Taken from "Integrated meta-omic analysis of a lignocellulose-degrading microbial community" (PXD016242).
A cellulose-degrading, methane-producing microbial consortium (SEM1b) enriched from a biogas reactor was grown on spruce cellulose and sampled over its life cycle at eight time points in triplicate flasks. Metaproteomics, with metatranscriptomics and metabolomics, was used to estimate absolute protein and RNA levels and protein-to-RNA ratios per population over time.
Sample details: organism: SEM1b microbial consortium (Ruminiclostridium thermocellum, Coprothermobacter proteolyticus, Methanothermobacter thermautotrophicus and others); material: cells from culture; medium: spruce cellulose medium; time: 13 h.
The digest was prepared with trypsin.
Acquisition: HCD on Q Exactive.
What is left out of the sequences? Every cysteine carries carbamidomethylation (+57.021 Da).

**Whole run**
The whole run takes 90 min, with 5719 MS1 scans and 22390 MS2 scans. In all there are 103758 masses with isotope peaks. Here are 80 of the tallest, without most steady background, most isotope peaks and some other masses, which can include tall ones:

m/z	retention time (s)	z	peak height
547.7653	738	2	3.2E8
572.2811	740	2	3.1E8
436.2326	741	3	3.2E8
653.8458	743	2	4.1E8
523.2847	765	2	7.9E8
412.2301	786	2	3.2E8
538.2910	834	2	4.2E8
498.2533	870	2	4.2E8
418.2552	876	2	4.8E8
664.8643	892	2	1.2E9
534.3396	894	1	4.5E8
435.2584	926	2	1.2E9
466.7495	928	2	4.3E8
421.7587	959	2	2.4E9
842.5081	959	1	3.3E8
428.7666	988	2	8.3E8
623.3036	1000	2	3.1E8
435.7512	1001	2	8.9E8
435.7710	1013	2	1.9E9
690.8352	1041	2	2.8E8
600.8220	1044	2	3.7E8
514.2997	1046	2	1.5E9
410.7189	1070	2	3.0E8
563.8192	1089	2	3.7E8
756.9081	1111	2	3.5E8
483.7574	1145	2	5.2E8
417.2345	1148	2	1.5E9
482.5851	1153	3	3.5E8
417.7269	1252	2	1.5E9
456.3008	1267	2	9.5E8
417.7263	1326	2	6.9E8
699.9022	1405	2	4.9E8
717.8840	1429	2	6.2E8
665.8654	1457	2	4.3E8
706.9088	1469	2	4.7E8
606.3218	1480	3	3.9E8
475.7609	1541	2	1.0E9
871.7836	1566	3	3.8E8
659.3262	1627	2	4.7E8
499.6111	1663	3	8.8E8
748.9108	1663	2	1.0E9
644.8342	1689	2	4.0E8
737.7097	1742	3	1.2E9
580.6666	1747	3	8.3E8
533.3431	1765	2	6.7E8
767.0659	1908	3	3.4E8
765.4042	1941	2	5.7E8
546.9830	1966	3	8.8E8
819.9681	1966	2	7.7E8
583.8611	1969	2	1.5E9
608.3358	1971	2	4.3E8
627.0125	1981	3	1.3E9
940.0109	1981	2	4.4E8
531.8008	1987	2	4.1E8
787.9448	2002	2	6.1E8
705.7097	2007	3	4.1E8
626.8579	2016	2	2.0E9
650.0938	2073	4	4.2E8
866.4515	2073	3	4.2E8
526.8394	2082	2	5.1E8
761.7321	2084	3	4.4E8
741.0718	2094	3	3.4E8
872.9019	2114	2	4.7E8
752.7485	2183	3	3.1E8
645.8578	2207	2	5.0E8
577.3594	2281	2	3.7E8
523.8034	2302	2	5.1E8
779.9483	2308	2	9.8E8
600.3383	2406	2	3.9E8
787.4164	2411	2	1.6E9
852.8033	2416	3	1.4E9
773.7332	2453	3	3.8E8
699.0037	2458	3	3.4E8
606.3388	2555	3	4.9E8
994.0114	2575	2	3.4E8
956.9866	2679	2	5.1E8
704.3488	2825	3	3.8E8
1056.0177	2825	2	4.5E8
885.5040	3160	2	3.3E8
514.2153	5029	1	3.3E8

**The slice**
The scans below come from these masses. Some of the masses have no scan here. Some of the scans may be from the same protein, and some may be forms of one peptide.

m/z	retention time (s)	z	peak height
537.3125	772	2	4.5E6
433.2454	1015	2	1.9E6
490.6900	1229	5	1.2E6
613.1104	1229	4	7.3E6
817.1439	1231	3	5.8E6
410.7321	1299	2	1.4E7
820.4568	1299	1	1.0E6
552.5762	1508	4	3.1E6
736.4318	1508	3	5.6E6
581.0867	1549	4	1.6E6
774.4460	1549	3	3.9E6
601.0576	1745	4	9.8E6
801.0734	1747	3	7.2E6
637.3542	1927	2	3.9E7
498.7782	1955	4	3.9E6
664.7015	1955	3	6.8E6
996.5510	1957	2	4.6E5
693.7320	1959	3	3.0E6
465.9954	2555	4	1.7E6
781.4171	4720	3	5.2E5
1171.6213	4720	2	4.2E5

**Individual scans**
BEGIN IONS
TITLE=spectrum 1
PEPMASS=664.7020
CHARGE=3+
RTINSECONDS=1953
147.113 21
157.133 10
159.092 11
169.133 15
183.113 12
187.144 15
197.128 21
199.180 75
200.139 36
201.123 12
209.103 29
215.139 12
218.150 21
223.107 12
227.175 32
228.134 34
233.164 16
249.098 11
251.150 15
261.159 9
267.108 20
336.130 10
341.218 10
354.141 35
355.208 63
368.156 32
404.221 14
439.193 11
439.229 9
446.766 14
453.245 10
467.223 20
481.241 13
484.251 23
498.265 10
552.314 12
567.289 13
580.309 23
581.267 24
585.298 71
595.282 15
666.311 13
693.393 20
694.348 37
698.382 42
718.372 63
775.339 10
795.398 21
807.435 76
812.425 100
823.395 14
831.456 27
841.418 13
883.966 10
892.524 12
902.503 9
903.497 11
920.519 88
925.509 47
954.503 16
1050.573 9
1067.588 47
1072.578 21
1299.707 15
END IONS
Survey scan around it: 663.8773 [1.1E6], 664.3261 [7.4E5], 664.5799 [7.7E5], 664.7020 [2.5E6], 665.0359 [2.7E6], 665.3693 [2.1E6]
Assignment: ILSEHLNLFINLTEHAK
Probability: 0.99
Protein: DNA-directed RNA polymerase subunit alpha (rpoA, L7VMW6, Thermoclostridium stercorarium)
Ions assigned: 147.113 = y1; 187.144 = int LT-CO; 197.128 = int LT-H2O; 199.180 = a2; 200.139 = y2-H2O; 201.123 = y2-NH3; 209.103 = int HA; 215.139 = int LT; 218.150 = y2; 227.175 = b2; 228.134 = int LN; 233.164 = int LF-CO; 249.098 = int EH-H2O; 251.150 = int HL; 261.159 = int LF; 267.108 = int EH; 336.130 = int SEH-H2O; 341.218 = int LNL; 354.141 = int SEH; 355.208 = y3; 368.156 = int TEH; 404.221 = b7^2+; 439.193 = int TEHA; 467.223 = y4-NH3; 481.241 = int LTEH; 484.251 = y4; 552.314 = a5; 567.289 = y5-H2O; 580.309 = b5; 585.298 = y5; 693.393 = b6; 698.382 = y6; 795.398 = y7-NH3; 807.435 = b7; 812.425 = y7; 892.524 = a8; 902.503 = b8-H2O; 903.497 = b8-NH3; 920.519 = b8; 925.509 = y8; 1067.588 = b9; 1072.578 = y9; 1299.707 = y11

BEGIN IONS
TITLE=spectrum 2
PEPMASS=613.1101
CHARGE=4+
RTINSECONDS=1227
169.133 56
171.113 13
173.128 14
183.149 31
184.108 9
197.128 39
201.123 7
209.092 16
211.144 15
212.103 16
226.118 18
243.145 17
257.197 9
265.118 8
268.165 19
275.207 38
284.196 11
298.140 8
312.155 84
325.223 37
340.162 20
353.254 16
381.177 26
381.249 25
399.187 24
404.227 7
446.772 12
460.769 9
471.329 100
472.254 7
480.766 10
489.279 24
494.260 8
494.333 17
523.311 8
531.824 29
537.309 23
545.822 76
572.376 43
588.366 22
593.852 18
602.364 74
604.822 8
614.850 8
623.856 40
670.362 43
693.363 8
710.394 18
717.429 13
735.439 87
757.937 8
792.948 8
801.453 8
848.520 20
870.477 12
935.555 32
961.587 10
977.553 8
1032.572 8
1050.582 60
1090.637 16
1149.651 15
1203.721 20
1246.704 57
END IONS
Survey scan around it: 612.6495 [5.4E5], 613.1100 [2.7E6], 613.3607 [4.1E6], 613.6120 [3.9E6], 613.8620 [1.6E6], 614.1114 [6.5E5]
Assignment: NKKPNQPIGIIPVDSIYTPVKK
Probability: 0.99
Protein: DNA-directed RNA polymerase subunit alpha (rpoA, L7VMW6, Thermoclostridium stercorarium)
Ions assigned: 169.133 = int PV-CO; 171.113 = int IG; 173.128 = int SI-CO; 183.149 = int PI-CO; 184.108 = int PN-CO; 197.128 = int PV; 201.123 = int SI; 211.144 = int PI; 212.103 = int PN; 226.118 = b2-NH3; 243.145 = b2; 257.197 = y2-H2O; 265.118 = int YT; 268.165 = int PIG; 275.207 = y2; 284.196 = int IGI; 312.155 = int PVD; 325.223 = int PVK; 340.162 = int PNQ; 381.249 = int PIGI; 399.187 = int PVDS; 404.227 = b7^2+; 460.769 = b8^2+; 471.329 = y4; 480.766 = b9-NH3^2+; 489.279 = b9^2+; 494.333 = int PIGII; 537.309 = b10-NH3^2+; 545.822 = b10^2+; 572.376 = y5; 593.852 = b11-NH3^2+; 602.364 = b11^2+; 614.850 = y11-H2O^2+; 623.856 = y11^2+; 693.363 = b6-NH3; 710.394 = b6; 717.429 = y6-H2O; 735.439 = y6; 757.937 = b14^2+; 792.948 = b15-NH3^2+; 801.453 = b15^2+; 848.520 = y7; 935.555 = y8; 977.553 = b9; 1032.572 = y9-H2O; 1050.582 = y9; 1090.637 = b10; 1149.651 = y10; 1203.721 = b11; 1246.704 = y11

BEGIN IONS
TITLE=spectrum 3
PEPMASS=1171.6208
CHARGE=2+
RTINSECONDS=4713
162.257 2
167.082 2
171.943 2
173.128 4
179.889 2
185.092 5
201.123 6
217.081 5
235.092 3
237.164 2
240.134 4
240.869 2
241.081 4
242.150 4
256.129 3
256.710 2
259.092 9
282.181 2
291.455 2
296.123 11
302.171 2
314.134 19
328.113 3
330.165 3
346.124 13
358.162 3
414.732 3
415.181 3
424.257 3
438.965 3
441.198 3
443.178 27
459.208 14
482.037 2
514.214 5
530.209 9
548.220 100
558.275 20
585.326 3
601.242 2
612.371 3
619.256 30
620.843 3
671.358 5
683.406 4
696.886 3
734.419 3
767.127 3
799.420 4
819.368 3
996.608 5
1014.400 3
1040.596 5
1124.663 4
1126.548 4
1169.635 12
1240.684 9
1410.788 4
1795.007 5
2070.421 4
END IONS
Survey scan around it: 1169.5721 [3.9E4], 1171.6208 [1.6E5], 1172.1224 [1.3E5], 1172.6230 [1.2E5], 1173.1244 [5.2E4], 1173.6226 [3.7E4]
Assignment: unidentified

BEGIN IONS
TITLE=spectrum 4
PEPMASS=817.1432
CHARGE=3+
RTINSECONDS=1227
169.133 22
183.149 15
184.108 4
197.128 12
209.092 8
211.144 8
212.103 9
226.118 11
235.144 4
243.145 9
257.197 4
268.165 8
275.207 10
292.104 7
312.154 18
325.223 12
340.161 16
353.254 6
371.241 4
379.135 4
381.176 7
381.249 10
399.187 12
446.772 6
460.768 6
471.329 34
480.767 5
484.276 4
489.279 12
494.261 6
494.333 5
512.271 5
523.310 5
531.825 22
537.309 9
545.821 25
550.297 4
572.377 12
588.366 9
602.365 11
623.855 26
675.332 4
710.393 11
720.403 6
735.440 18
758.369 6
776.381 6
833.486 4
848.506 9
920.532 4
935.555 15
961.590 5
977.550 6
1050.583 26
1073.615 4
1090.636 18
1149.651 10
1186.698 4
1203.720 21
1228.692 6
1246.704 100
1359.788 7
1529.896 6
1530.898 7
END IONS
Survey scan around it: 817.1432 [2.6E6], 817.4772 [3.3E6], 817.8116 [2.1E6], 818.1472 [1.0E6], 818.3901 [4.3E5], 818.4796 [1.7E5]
Same neutral mass as scan 2, at another charge and at about the same time. Recurring here: that scan's y4, y5, y6, y8, y9, y10, y11 and y11^2+.
Assignment: NKKPNQPIGIIPVDSIYTPVKK
Probability: 0.99
Protein: DNA-directed RNA polymerase subunit alpha (rpoA, L7VMW6, Thermoclostridium stercorarium)
Ions assigned: 169.133 = int PV-CO; 183.149 = int PI-CO; 184.108 = int PN-CO; 197.128 = int PV; 211.144 = int PI; 212.103 = int PN; 226.118 = b2-NH3; 243.145 = b2; 257.197 = y2-H2O; 268.165 = int PIG; 275.207 = y2; 312.154 = int PVD; 325.223 = int PVK; 340.161 = int PNQ; 371.241 = b3; 381.249 = int PIGI; 399.187 = int PVDS; 460.768 = b8^2+; 471.329 = y4; 480.767 = b9-NH3^2+; 489.279 = b9^2+; 494.333 = int PIGII; 512.271 = int PVDSI; 537.309 = b10-NH3^2+; 545.821 = b10^2+; 550.297 = int PNQPI; 572.377 = y5; 602.365 = b11^2+; 623.855 = y11^2+; 675.332 = int PVDSIY; 710.393 = b6; 735.440 = y6; 920.532 = b8; 935.555 = y8; 977.550 = b9; 1050.583 = y9; 1073.615 = b10-NH3; 1090.636 = b10; 1149.651 = y10; 1186.698 = b11-NH3; 1203.720 = b11; 1228.692 = y11-H2O; 1246.704 = y11; 1359.788 = y12; 1529.896 = y14; 1530.898 = y14 M+1

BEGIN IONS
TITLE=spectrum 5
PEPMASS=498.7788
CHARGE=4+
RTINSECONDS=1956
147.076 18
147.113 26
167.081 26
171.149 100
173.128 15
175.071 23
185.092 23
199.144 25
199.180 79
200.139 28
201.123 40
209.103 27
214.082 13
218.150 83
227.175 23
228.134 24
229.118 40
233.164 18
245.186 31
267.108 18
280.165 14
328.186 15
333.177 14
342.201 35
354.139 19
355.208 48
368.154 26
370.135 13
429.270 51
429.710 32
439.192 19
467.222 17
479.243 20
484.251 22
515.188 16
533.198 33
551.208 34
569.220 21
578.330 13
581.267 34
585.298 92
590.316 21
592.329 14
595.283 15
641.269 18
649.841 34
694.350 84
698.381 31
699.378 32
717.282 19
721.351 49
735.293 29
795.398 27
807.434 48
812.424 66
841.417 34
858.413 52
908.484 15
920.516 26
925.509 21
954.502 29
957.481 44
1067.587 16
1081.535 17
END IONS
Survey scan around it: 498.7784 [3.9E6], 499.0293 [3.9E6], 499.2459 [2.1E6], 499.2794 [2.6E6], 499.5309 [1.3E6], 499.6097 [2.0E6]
Same neutral mass as scan 1, at another charge and at about the same time. Recurring here: that scan's y1, y2, y3, y4, y5, y6, y7 and y8.
Assignment: ILSEHLNLFINLTEHAK
Probability: 0.99
Protein: DNA-directed RNA polymerase subunit alpha (rpoA, L7VMW6, Thermoclostridium stercorarium)
Ions assigned: 147.113 = y1; 199.180 = a2; 200.139 = y2-H2O; 201.123 = y2-NH3; 218.150 = y2; 227.175 = b2; 354.139 = int SEH; 355.208 = y3; 368.154 = int TEH; 439.192 = int TEHA; 467.222 = y4-NH3; 484.251 = y4; 585.298 = y5; 698.381 = y6; 795.398 = y7-NH3; 807.434 = b7; 812.424 = y7; 908.484 = y8-NH3; 920.516 = b8; 925.509 = y8; 1067.587 = b9
Probably co-isolated: VVDLIVHMASVDAK (3+, m/z 499.61): 199.144 = b2; 333.177 = y3; 590.316 = y6; 721.351 = y7; 858.413 = y8; 957.481 = y9

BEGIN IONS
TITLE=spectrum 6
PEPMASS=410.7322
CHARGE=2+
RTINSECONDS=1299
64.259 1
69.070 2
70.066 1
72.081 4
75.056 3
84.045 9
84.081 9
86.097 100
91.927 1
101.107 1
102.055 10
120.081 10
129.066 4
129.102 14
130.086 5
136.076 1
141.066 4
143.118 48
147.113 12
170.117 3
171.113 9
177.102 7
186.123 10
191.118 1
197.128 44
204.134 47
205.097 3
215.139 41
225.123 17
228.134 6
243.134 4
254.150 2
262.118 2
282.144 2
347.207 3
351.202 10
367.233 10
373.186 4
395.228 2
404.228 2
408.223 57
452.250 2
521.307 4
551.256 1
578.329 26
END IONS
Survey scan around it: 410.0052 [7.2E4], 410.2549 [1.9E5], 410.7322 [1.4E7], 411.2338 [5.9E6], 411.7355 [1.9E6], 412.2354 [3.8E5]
Assignment: ELGIGFGK
Probability: 0.99
Protein: Bifunctional phosphoglucose/phosphomannose isomerase (TEPIRE1_0750, F4LWH6, Tepidanaerobacter acetatoxydans)
Ions assigned: 84.045 = imm. E-H2O; 84.081 = imm. K-NH3; 86.097 = imm. L/I; 101.107 = imm. K; 102.055 = a1; 120.081 = imm. F; 129.102 = y1-H2O; 130.086 = y1-NH3; 143.118 = int LG-CO; 147.113 = y1; 171.113 = int LG; 177.102 = int GF-CO; 186.123 = y2-H2O; 204.134 = y2; 205.097 = int GF; 215.139 = a2; 225.123 = b2-H2O; 228.134 = int GIG; 243.134 = b2; 262.118 = int GFG; 282.144 = b3-H2O; 351.202 = y3; 395.228 = b4-H2O; 408.223 = y4; 452.250 = b5-H2O; 521.307 = y5; 578.329 = y6

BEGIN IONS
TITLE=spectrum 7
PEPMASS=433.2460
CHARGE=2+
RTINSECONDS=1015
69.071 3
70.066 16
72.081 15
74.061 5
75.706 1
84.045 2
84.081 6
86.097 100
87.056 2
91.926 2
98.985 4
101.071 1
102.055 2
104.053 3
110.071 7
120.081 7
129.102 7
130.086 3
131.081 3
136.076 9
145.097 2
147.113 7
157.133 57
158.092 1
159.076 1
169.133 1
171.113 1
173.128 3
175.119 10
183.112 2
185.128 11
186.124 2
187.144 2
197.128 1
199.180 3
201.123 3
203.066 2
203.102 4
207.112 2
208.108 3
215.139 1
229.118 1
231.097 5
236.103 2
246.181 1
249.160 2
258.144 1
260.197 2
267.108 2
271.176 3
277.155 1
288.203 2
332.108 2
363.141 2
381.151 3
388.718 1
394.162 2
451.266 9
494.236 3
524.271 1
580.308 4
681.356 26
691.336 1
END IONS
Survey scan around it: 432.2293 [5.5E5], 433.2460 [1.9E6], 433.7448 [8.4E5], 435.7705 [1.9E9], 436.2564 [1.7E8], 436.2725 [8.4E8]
Assignment: IASAYNVK
Probability: 0.65
Protein: Phosphoglucomutase PgcA (pgcA, L7VPT0, Thermoclostridium stercorarium), if the peptide is right
Ions assigned: 72.081 = imm. V; 84.081 = imm. K-NH3; 86.097 = imm. L/I; 87.056 = imm. N; 129.102 = y1-H2O; 130.086 = y1-NH3; 131.081 = int AS-CO; 136.076 = imm. Y; 147.113 = y1; 157.133 = a2; 159.076 = int AS; 185.128 = b2; 246.181 = y2; 681.356 = y6

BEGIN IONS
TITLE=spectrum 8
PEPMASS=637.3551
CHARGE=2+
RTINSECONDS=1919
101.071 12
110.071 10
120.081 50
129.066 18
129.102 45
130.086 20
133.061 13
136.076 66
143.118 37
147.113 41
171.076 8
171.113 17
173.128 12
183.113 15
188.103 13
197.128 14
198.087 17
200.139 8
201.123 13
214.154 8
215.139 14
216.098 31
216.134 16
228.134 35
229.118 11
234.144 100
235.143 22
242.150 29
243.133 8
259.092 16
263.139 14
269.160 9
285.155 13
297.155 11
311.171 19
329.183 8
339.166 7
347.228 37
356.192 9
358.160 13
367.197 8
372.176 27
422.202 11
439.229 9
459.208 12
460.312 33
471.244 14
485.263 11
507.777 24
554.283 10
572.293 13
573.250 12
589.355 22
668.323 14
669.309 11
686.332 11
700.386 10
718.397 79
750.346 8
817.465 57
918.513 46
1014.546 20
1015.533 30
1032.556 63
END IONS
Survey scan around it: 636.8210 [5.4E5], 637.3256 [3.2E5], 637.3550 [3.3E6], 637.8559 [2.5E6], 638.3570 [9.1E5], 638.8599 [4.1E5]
Assignment: AGINTVEELISK
Probability: 0.99
Protein: DNA-directed RNA polymerase subunit alpha (rpoA, L7VMW6, Thermoclostridium stercorarium)
Ions assigned: 101.071 = a2; 129.066 = b2; 129.102 = y1-H2O; 130.086 = y1-NH3; 143.118 = int GI-CO; 147.113 = y1; 171.113 = int GI; 173.128 = int TV-CO; 183.113 = int TV-H2O; 188.103 = int NT-CO; 198.087 = int NT-H2O; 200.139 = int IN-CO; 201.123 = int TV; 214.154 = a3; 215.139 = int EL-CO; 216.098 = int NT; 216.134 = y2-H2O; 228.134 = int IN; 229.118 = int VE; 234.144 = y2; 242.150 = b3; 243.133 = int EL; 259.092 = int EE; 285.155 = int GIN; 311.171 = int INT-H2O; 329.183 = int INT; 339.166 = b4-NH3; 347.228 = y3; 356.192 = b4; 358.160 = int VEE; 372.176 = int EEL; 439.229 = b5-H2O; 459.208 = int TVEE; 460.312 = y4; 471.244 = int VEEL; 485.263 = int EELI; 507.777 = y9-H2O^2+; 589.355 = y5; 668.323 = b7-NH3; 700.386 = y6-H2O; 718.397 = y6; 817.465 = y7; 918.513 = y8; 1014.546 = y9-H2O; 1015.533 = y9-NH3; 1032.556 = y9

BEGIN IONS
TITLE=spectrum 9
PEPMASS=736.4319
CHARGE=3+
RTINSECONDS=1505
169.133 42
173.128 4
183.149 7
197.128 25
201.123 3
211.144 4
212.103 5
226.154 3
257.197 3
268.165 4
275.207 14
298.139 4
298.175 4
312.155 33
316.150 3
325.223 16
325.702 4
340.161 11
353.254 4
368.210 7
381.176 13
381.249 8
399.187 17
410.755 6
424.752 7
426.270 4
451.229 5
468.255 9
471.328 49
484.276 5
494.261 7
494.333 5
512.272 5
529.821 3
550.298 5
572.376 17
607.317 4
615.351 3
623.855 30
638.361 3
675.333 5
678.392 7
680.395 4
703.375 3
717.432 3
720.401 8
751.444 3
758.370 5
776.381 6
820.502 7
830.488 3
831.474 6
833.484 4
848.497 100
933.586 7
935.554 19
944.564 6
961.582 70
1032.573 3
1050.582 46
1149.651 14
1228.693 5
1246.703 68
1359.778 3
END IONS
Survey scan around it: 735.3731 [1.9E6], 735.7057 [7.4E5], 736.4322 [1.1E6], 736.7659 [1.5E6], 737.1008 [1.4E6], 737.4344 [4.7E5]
Compared with scan 4, the neutral mass is about 242.13 Da lighter. Shared peaks include scan 4's y2, y4, y5, y8, y9, y10, y11 and y11^2+. Moved by the same mass, divided by the ion's charge: that scan's b6 to 468.255 (b4 here), b8 to 678.392 (b6 here), b9^2+ to 368.210 (b7^2+ here), b10 to 848.497 (b8 here), b10^2+ to 424.752 (b8^2+ here).
Assignment: KPNQPIGIIPVDSIYTPVKK
Probability: 0.99
Protein: DNA-directed RNA polymerase subunit alpha (rpoA, L7VMW6, Thermoclostridium stercorarium)
Ions assigned: 169.133 = int PV-CO; 173.128 = int SI-CO; 183.149 = int PI-CO; 197.128 = int PV; 201.123 = int SI; 211.144 = int PI; 212.103 = int PN; 226.154 = b2; 257.197 = y2-H2O; 268.165 = int PIG; 275.207 = y2; 298.139 = int DSI-H2O; 298.175 = int TPV; 312.155 = int PVD; 316.150 = int DSI; 325.223 = int PVK; 340.161 = int PNQ; 368.210 = b7^2+; 381.249 = int PIGI; 399.187 = int PVDS; 424.752 = b8^2+; 426.270 = int TPVK; 451.229 = b4-NH3; 468.255 = b4; 471.328 = y4; 494.333 = int PIGII; 512.272 = int PVDSI; 529.821 = b10^2+; 550.298 = int PNQPI; 572.376 = y5; 607.317 = int PNQPIG; 623.855 = y11^2+; 675.333 = int PVDSIY; 678.392 = b6; 717.432 = y6-H2O; 820.502 = a8; 830.488 = b8-H2O; 831.474 = b8-NH3; 848.497 = b8; 933.586 = a9; 935.554 = y8; 944.564 = b9-NH3; 961.582 = b9; 1032.573 = y9-H2O; 1050.582 = y9; 1149.651 = y10; 1228.693 = y11-H2O; 1246.703 = y11

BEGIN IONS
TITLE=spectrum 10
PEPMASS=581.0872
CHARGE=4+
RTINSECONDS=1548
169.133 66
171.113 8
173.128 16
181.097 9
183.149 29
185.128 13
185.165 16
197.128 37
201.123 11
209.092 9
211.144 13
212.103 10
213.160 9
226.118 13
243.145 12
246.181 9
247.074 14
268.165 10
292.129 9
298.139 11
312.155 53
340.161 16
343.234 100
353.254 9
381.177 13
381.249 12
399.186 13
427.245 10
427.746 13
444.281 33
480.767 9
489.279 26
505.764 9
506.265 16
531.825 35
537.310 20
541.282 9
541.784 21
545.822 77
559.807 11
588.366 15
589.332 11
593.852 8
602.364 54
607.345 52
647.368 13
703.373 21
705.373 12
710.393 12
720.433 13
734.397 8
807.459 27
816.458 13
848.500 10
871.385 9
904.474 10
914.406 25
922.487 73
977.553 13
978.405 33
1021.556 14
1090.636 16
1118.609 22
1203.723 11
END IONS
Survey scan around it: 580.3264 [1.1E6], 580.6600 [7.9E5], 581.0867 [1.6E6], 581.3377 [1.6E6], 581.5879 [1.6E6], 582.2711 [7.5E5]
Compared with scan 4, the neutral mass is about 128.09 Da lighter. Shared peaks include that scan's b2, b6, b9, b9^2+, b10, b10^2+, b11 and b11^2+. Moved by the same mass: that scan's y4 to 343.234 (y3 here), y5 to 444.281 (y4 here), y6 to 607.345 (y5 here), y9 to 922.487 (y8 here), y10 to 1021.556 (y9 here).
Assignment: NKKPNQPIGIIPVDSIYTPVK
Probability: 0.99
Protein: DNA-directed RNA polymerase subunit alpha (rpoA, L7VMW6, Thermoclostridium stercorarium)
Ions assigned: 169.133 = int PV-CO; 171.113 = int IG; 173.128 = int SI-CO; 183.149 = int PI-CO; 197.128 = int PV; 201.123 = int SI; 211.144 = int PI; 212.103 = int PN; 226.118 = b2-NH3; 243.145 = b2; 246.181 = y2; 268.165 = int PIG; 312.155 = int PVD; 340.161 = int PNQ; 343.234 = y3; 381.249 = int PIGI; 399.186 = int PVDS; 444.281 = y4; 480.767 = b9-NH3^2+; 489.279 = b9^2+; 537.310 = b10-NH3^2+; 545.822 = b10^2+; 559.807 = y10^2+; 589.332 = y5-H2O; 593.852 = b11-NH3^2+; 602.364 = b11^2+; 607.345 = y5; 710.393 = b6; 720.433 = y6; 904.474 = y8-H2O; 922.487 = y8; 977.553 = b9; 1021.556 = y9; 1090.636 = b10; 1118.609 = y10; 1203.723 = b11

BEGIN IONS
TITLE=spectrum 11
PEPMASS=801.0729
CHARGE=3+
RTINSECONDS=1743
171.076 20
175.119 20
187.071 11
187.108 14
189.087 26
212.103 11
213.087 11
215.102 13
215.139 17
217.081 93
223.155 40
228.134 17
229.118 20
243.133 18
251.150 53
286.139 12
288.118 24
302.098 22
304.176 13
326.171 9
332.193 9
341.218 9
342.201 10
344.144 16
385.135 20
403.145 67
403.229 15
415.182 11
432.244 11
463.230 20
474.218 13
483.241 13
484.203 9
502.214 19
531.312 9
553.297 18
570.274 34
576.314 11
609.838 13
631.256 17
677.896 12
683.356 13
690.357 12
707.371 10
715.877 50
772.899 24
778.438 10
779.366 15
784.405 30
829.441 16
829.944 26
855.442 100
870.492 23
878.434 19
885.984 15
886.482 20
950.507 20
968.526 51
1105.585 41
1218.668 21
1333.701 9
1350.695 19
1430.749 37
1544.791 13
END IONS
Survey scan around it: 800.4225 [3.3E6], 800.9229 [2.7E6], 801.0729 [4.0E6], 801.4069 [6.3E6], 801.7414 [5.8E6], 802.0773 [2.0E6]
Assignment: TDADVEILNPDLHIATISGNHR
Probability: 0.99
Protein: DNA-directed RNA polymerase subunit alpha (rpoA, L7VMW6, Thermoclostridium stercorarium)
Ions assigned: 175.119 = y1; 187.071 = int DA; 187.108 = int DV-CO; 189.087 = a2; 212.103 = int NP; 213.087 = int PD; 215.102 = int DV; 215.139 = int TI; 217.081 = b2; 223.155 = int LH-CO; 228.134 = int LN; 229.118 = int VE; 243.133 = int EI; 251.150 = int LH; 286.139 = int ADV; 288.118 = b3; 302.098 = int DAD; 326.171 = int PDL; 341.218 = int ILN; 342.201 = int VEI; 344.144 = int DVE; 385.135 = b4-H2O; 403.145 = b4; 415.182 = int ADVE; 463.230 = int PDLH; 474.218 = a5; 483.241 = y4; 484.203 = b5-H2O; 502.214 = b5; 553.297 = y10^2+; 570.274 = y5; 576.314 = int PDLHI; 609.838 = y11^2+; 631.256 = b6; 683.356 = y6; 707.371 = y13-NH3^2+; 715.877 = y13^2+; 772.899 = y14^2+; 784.405 = y7; 829.441 = y15^2+; 829.944 = y15^2+ M+1; 855.442 = y8; 885.984 = y16^2+; 886.482 = y16^2+ M+1; 950.507 = y17^2+; 968.526 = y9; 1105.585 = y10; 1218.668 = y11; 1333.701 = y12; 1430.749 = y13; 1544.791 = y14

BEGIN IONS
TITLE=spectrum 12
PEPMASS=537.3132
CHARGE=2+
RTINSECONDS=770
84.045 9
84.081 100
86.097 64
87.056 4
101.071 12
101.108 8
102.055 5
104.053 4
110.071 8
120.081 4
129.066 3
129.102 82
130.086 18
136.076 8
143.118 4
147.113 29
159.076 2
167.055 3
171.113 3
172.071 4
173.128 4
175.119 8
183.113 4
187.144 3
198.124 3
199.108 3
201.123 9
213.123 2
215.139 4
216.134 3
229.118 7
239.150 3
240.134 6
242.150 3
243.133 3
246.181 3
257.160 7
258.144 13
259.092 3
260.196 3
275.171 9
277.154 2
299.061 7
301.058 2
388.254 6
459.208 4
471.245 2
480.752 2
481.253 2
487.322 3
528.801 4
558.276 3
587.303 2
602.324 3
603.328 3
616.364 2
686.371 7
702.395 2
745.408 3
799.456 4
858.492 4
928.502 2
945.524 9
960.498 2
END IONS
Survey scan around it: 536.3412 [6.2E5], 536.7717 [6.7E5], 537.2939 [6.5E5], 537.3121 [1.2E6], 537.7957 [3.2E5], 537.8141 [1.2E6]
Assignment: KSLEEVIQK
Probability: 0.99
Protein: DNA-directed RNA polymerase subunit alpha (rpoA, L7VMW6, Thermoclostridium stercorarium)
Ions assigned: 84.045 = imm. E-H2O; 84.081 = imm. K-NH3; 86.097 = imm. L/I; 101.071 = imm. Q; 101.108 = a1; 102.055 = imm. E; 129.102 = y1-H2O; 130.086 = y1-NH3; 147.113 = y1; 198.124 = b2-H2O; 199.108 = b2-NH3; 216.134 = b2; 257.160 = y2-H2O; 258.144 = y2-NH3; 275.171 = y2; 388.254 = y3; 459.208 = int SLEE; 471.245 = int LEEV; 487.322 = y4; 528.801 = p-NH3^2+; 587.303 = b5; 616.364 = y5; 686.371 = b6; 745.408 = y6; 799.456 = b7; 858.492 = y7; 928.502 = y8-NH3; 945.524 = y8

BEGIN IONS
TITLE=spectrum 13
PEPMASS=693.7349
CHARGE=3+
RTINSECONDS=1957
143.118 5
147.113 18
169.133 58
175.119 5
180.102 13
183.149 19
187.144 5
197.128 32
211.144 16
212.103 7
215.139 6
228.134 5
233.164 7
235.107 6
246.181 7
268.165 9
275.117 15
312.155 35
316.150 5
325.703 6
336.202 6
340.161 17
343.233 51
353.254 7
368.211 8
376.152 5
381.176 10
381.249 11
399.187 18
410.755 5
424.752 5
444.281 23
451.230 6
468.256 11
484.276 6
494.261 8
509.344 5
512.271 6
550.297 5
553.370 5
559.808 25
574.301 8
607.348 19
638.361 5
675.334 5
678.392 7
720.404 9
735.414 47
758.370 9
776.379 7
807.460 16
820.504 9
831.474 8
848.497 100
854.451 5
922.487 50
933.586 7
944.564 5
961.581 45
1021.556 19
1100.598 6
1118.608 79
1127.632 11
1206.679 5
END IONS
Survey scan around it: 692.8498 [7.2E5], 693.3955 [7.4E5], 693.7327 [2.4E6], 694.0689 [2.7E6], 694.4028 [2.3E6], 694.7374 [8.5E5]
Relative to scan 9, the neutral mass is about 128.09 Da lighter. Shared peaks include that scan's b4, b6, b7^2+, b8, b8^2+ and b9. Moved by the same mass: that scan's y2 to 147.113 (y1 here), y4 to 343.233 (y3 here), y5 to 444.281 (y4 here), y8 to 807.460 (y7 here), y9 to 922.487 (y8 here).
Assignment: KPNQPIGIIPVDSIYTPVK
Probability: 0.99
Protein: DNA-directed RNA polymerase subunit alpha (rpoA, L7VMW6, Thermoclostridium stercorarium)
Ions assigned: 147.113 = y1; 169.133 = int PV-CO; 183.149 = int PI-CO; 197.128 = int PV; 211.144 = int PI; 212.103 = int PN; 246.181 = y2; 268.165 = int PIG; 312.155 = int PVD; 316.150 = int DSI; 340.161 = int PNQ; 343.233 = y3; 368.211 = b7^2+; 381.249 = int PIGI; 399.187 = int PVDS; 424.752 = b8^2+; 444.281 = y4; 451.230 = b4-NH3; 468.256 = b4; 512.271 = int PVDSI; 550.297 = int PNQPI; 559.808 = y10^2+; 607.348 = y5; 675.334 = int PVDSIY; 678.392 = b6; 735.414 = b7; 807.460 = y7; 820.504 = a8; 831.474 = b8-NH3; 848.497 = b8; 922.487 = y8; 933.586 = a9; 944.564 = b9-NH3; 961.581 = b9; 1021.556 = y9; 1100.598 = y10-H2O; 1118.608 = y10

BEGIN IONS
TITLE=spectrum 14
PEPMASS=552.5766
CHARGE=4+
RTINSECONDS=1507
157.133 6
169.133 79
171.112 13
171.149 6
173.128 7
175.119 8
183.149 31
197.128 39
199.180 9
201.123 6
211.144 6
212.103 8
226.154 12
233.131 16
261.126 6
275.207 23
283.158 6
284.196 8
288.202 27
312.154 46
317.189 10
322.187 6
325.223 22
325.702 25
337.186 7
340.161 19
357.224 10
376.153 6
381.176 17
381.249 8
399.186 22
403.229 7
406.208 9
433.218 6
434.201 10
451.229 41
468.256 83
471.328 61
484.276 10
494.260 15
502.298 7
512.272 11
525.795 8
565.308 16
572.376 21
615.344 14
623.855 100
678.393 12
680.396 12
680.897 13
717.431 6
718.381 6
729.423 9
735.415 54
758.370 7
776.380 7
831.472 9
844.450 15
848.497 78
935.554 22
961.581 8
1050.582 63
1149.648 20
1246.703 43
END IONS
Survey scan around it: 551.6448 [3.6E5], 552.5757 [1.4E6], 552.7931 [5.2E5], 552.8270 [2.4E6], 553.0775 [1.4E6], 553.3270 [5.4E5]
The same neutral mass as scan 9, at another charge and at about the same time. The peaks in common include scan 9's y2, y4, y5, y8, y9, y10, y11 and y11^2+.
Assignment: KPNQPIGIIPVDSIYTPVKK
Probability: 0.99
Protein: DNA-directed RNA polymerase subunit alpha (rpoA, L7VMW6, Thermoclostridium stercorarium)
Ions assigned: 169.133 = int PV-CO; 171.112 = int IG; 173.128 = int SI-CO; 183.149 = int PI-CO; 197.128 = int PV; 201.123 = int SI; 211.144 = int PI; 212.103 = int PN; 226.154 = b2; 275.207 = y2; 283.158 = b5^2+; 284.196 = int IGI; 312.154 = int PVD; 322.187 = b3-H2O; 325.223 = int PVK; 340.161 = int PNQ; 381.249 = int PIGI; 399.186 = int PVDS; 451.229 = b4-NH3; 468.256 = b4; 471.328 = y4; 512.272 = int PVDSI; 525.795 = y9^2+; 565.308 = b5; 572.376 = y5; 615.344 = y11-NH3^2+; 623.855 = y11^2+; 678.393 = b6; 717.431 = y6-H2O; 718.381 = b7-NH3; 735.415 = b7; 831.472 = b8-NH3; 848.497 = b8; 935.554 = y8; 961.581 = b9; 1050.582 = y9; 1149.648 = y10; 1246.703 = y11

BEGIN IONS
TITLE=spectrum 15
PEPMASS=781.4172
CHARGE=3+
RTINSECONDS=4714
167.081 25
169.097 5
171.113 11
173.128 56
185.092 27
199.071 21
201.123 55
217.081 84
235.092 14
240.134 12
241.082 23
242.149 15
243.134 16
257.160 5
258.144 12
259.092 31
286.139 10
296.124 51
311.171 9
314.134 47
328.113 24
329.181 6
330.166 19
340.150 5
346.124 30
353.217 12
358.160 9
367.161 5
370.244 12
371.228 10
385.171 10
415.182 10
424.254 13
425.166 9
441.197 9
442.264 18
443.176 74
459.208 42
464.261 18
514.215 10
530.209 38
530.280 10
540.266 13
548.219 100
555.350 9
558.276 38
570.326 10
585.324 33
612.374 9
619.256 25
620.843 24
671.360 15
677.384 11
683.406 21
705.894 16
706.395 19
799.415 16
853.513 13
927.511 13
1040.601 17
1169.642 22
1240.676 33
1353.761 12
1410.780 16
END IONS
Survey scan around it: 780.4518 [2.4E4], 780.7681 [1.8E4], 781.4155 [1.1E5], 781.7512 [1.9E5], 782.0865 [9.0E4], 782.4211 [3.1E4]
Assignment: none found

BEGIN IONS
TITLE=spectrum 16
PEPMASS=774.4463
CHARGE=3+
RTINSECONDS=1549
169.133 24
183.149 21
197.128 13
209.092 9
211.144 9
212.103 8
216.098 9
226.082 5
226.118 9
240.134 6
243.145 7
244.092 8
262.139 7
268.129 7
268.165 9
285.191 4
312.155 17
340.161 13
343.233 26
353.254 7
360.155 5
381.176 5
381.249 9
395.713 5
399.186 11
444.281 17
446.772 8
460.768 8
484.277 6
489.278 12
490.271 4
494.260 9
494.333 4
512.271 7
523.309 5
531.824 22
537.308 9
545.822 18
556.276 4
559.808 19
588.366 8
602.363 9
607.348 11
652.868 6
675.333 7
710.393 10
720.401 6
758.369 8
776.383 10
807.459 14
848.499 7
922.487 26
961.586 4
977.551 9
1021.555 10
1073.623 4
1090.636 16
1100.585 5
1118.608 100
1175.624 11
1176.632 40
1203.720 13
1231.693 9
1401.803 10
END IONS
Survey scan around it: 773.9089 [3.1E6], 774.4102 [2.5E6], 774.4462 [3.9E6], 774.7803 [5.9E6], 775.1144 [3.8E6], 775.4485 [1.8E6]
Same neutral mass as scan 10, in a different charge state and at about the same time. Recurring here: scan 10's b11^2+, y3, y4, y5, y8, y9, y10 and y10^2+.
Assignment: NKKPNQPIGIIPVDSIYTPVK
Probability: 0.99
Protein: DNA-directed RNA polymerase subunit alpha (rpoA, L7VMW6, Thermoclostridium stercorarium)
Ions assigned: 169.133 = int PV-CO; 183.149 = int PI-CO; 197.128 = int PV; 211.144 = int PI; 212.103 = int PN; 226.118 = b2-NH3; 243.145 = b2; 268.165 = int PIG; 312.155 = int PVD; 340.161 = int PNQ; 343.233 = y3; 381.249 = int PIGI; 395.713 = b7-NH3^2+; 399.186 = int PVDS; 444.281 = y4; 460.768 = b8^2+; 489.278 = b9^2+; 494.333 = int PIGII; 512.271 = int PVDSI; 537.308 = b10-NH3^2+; 545.822 = b10^2+; 559.808 = y10^2+; 602.363 = b11^2+; 607.348 = y5; 675.333 = int PVDSIY; 710.393 = b6; 922.487 = y8; 977.551 = b9; 1021.555 = y9; 1090.636 = b10; 1118.608 = y10; 1203.720 = b11; 1231.693 = y11; 1401.803 = y13

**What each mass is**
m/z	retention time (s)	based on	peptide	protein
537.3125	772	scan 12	KSLEEVIQK	rpoA
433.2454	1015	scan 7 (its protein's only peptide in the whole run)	IASAYNVK (uncertain)	pgcA, if the peptide is right (rests on one peptide)
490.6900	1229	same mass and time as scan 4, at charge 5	NKKPNQPIGIIPVDSIYTPVKK	rpoA
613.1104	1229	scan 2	NKKPNQPIGIIPVDSIYTPVKK	rpoA
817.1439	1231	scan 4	NKKPNQPIGIIPVDSIYTPVKK	rpoA
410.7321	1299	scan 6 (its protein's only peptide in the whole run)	ELGIGFGK	Bifunctional phosphoglucose/phosphomannose isomerase (F4LWH6) (rests on one peptide)
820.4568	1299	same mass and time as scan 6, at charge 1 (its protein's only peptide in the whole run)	ELGIGFGK	Bifunctional phosphoglucose/phosphomannose isomerase (F4LWH6) (rests on one peptide)
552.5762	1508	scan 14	KPNQPIGIIPVDSIYTPVKK	rpoA
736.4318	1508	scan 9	KPNQPIGIIPVDSIYTPVKK	rpoA
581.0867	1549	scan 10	NKKPNQPIGIIPVDSIYTPVK	rpoA
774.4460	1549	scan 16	NKKPNQPIGIIPVDSIYTPVK	rpoA
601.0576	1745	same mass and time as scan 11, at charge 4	TDADVEILNPDLHIATISGNHR	rpoA
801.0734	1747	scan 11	TDADVEILNPDLHIATISGNHR	rpoA
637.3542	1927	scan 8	AGINTVEELISK	rpoA
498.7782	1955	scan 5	ILSEHLNLFINLTEHAK	rpoA
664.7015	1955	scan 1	ILSEHLNLFINLTEHAK	rpoA
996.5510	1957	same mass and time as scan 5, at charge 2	ILSEHLNLFINLTEHAK	rpoA
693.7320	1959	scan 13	KPNQPIGIIPVDSIYTPVK	rpoA
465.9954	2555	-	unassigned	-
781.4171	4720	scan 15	unassigned	-
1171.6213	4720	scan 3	unassigned	-

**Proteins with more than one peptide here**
- Scans 1, 2, 4, 5, 8, 9, 10, 11, 12, 13, 14 and 16: 8 peptides of DNA-directed RNA polymerase subunit alpha (rpoA, L7VMW6, Thermoclostridium stercorarium). These scans cover residues 114-135, 154-175, 216-232, 269-280 and 294-302 of its 316 residues.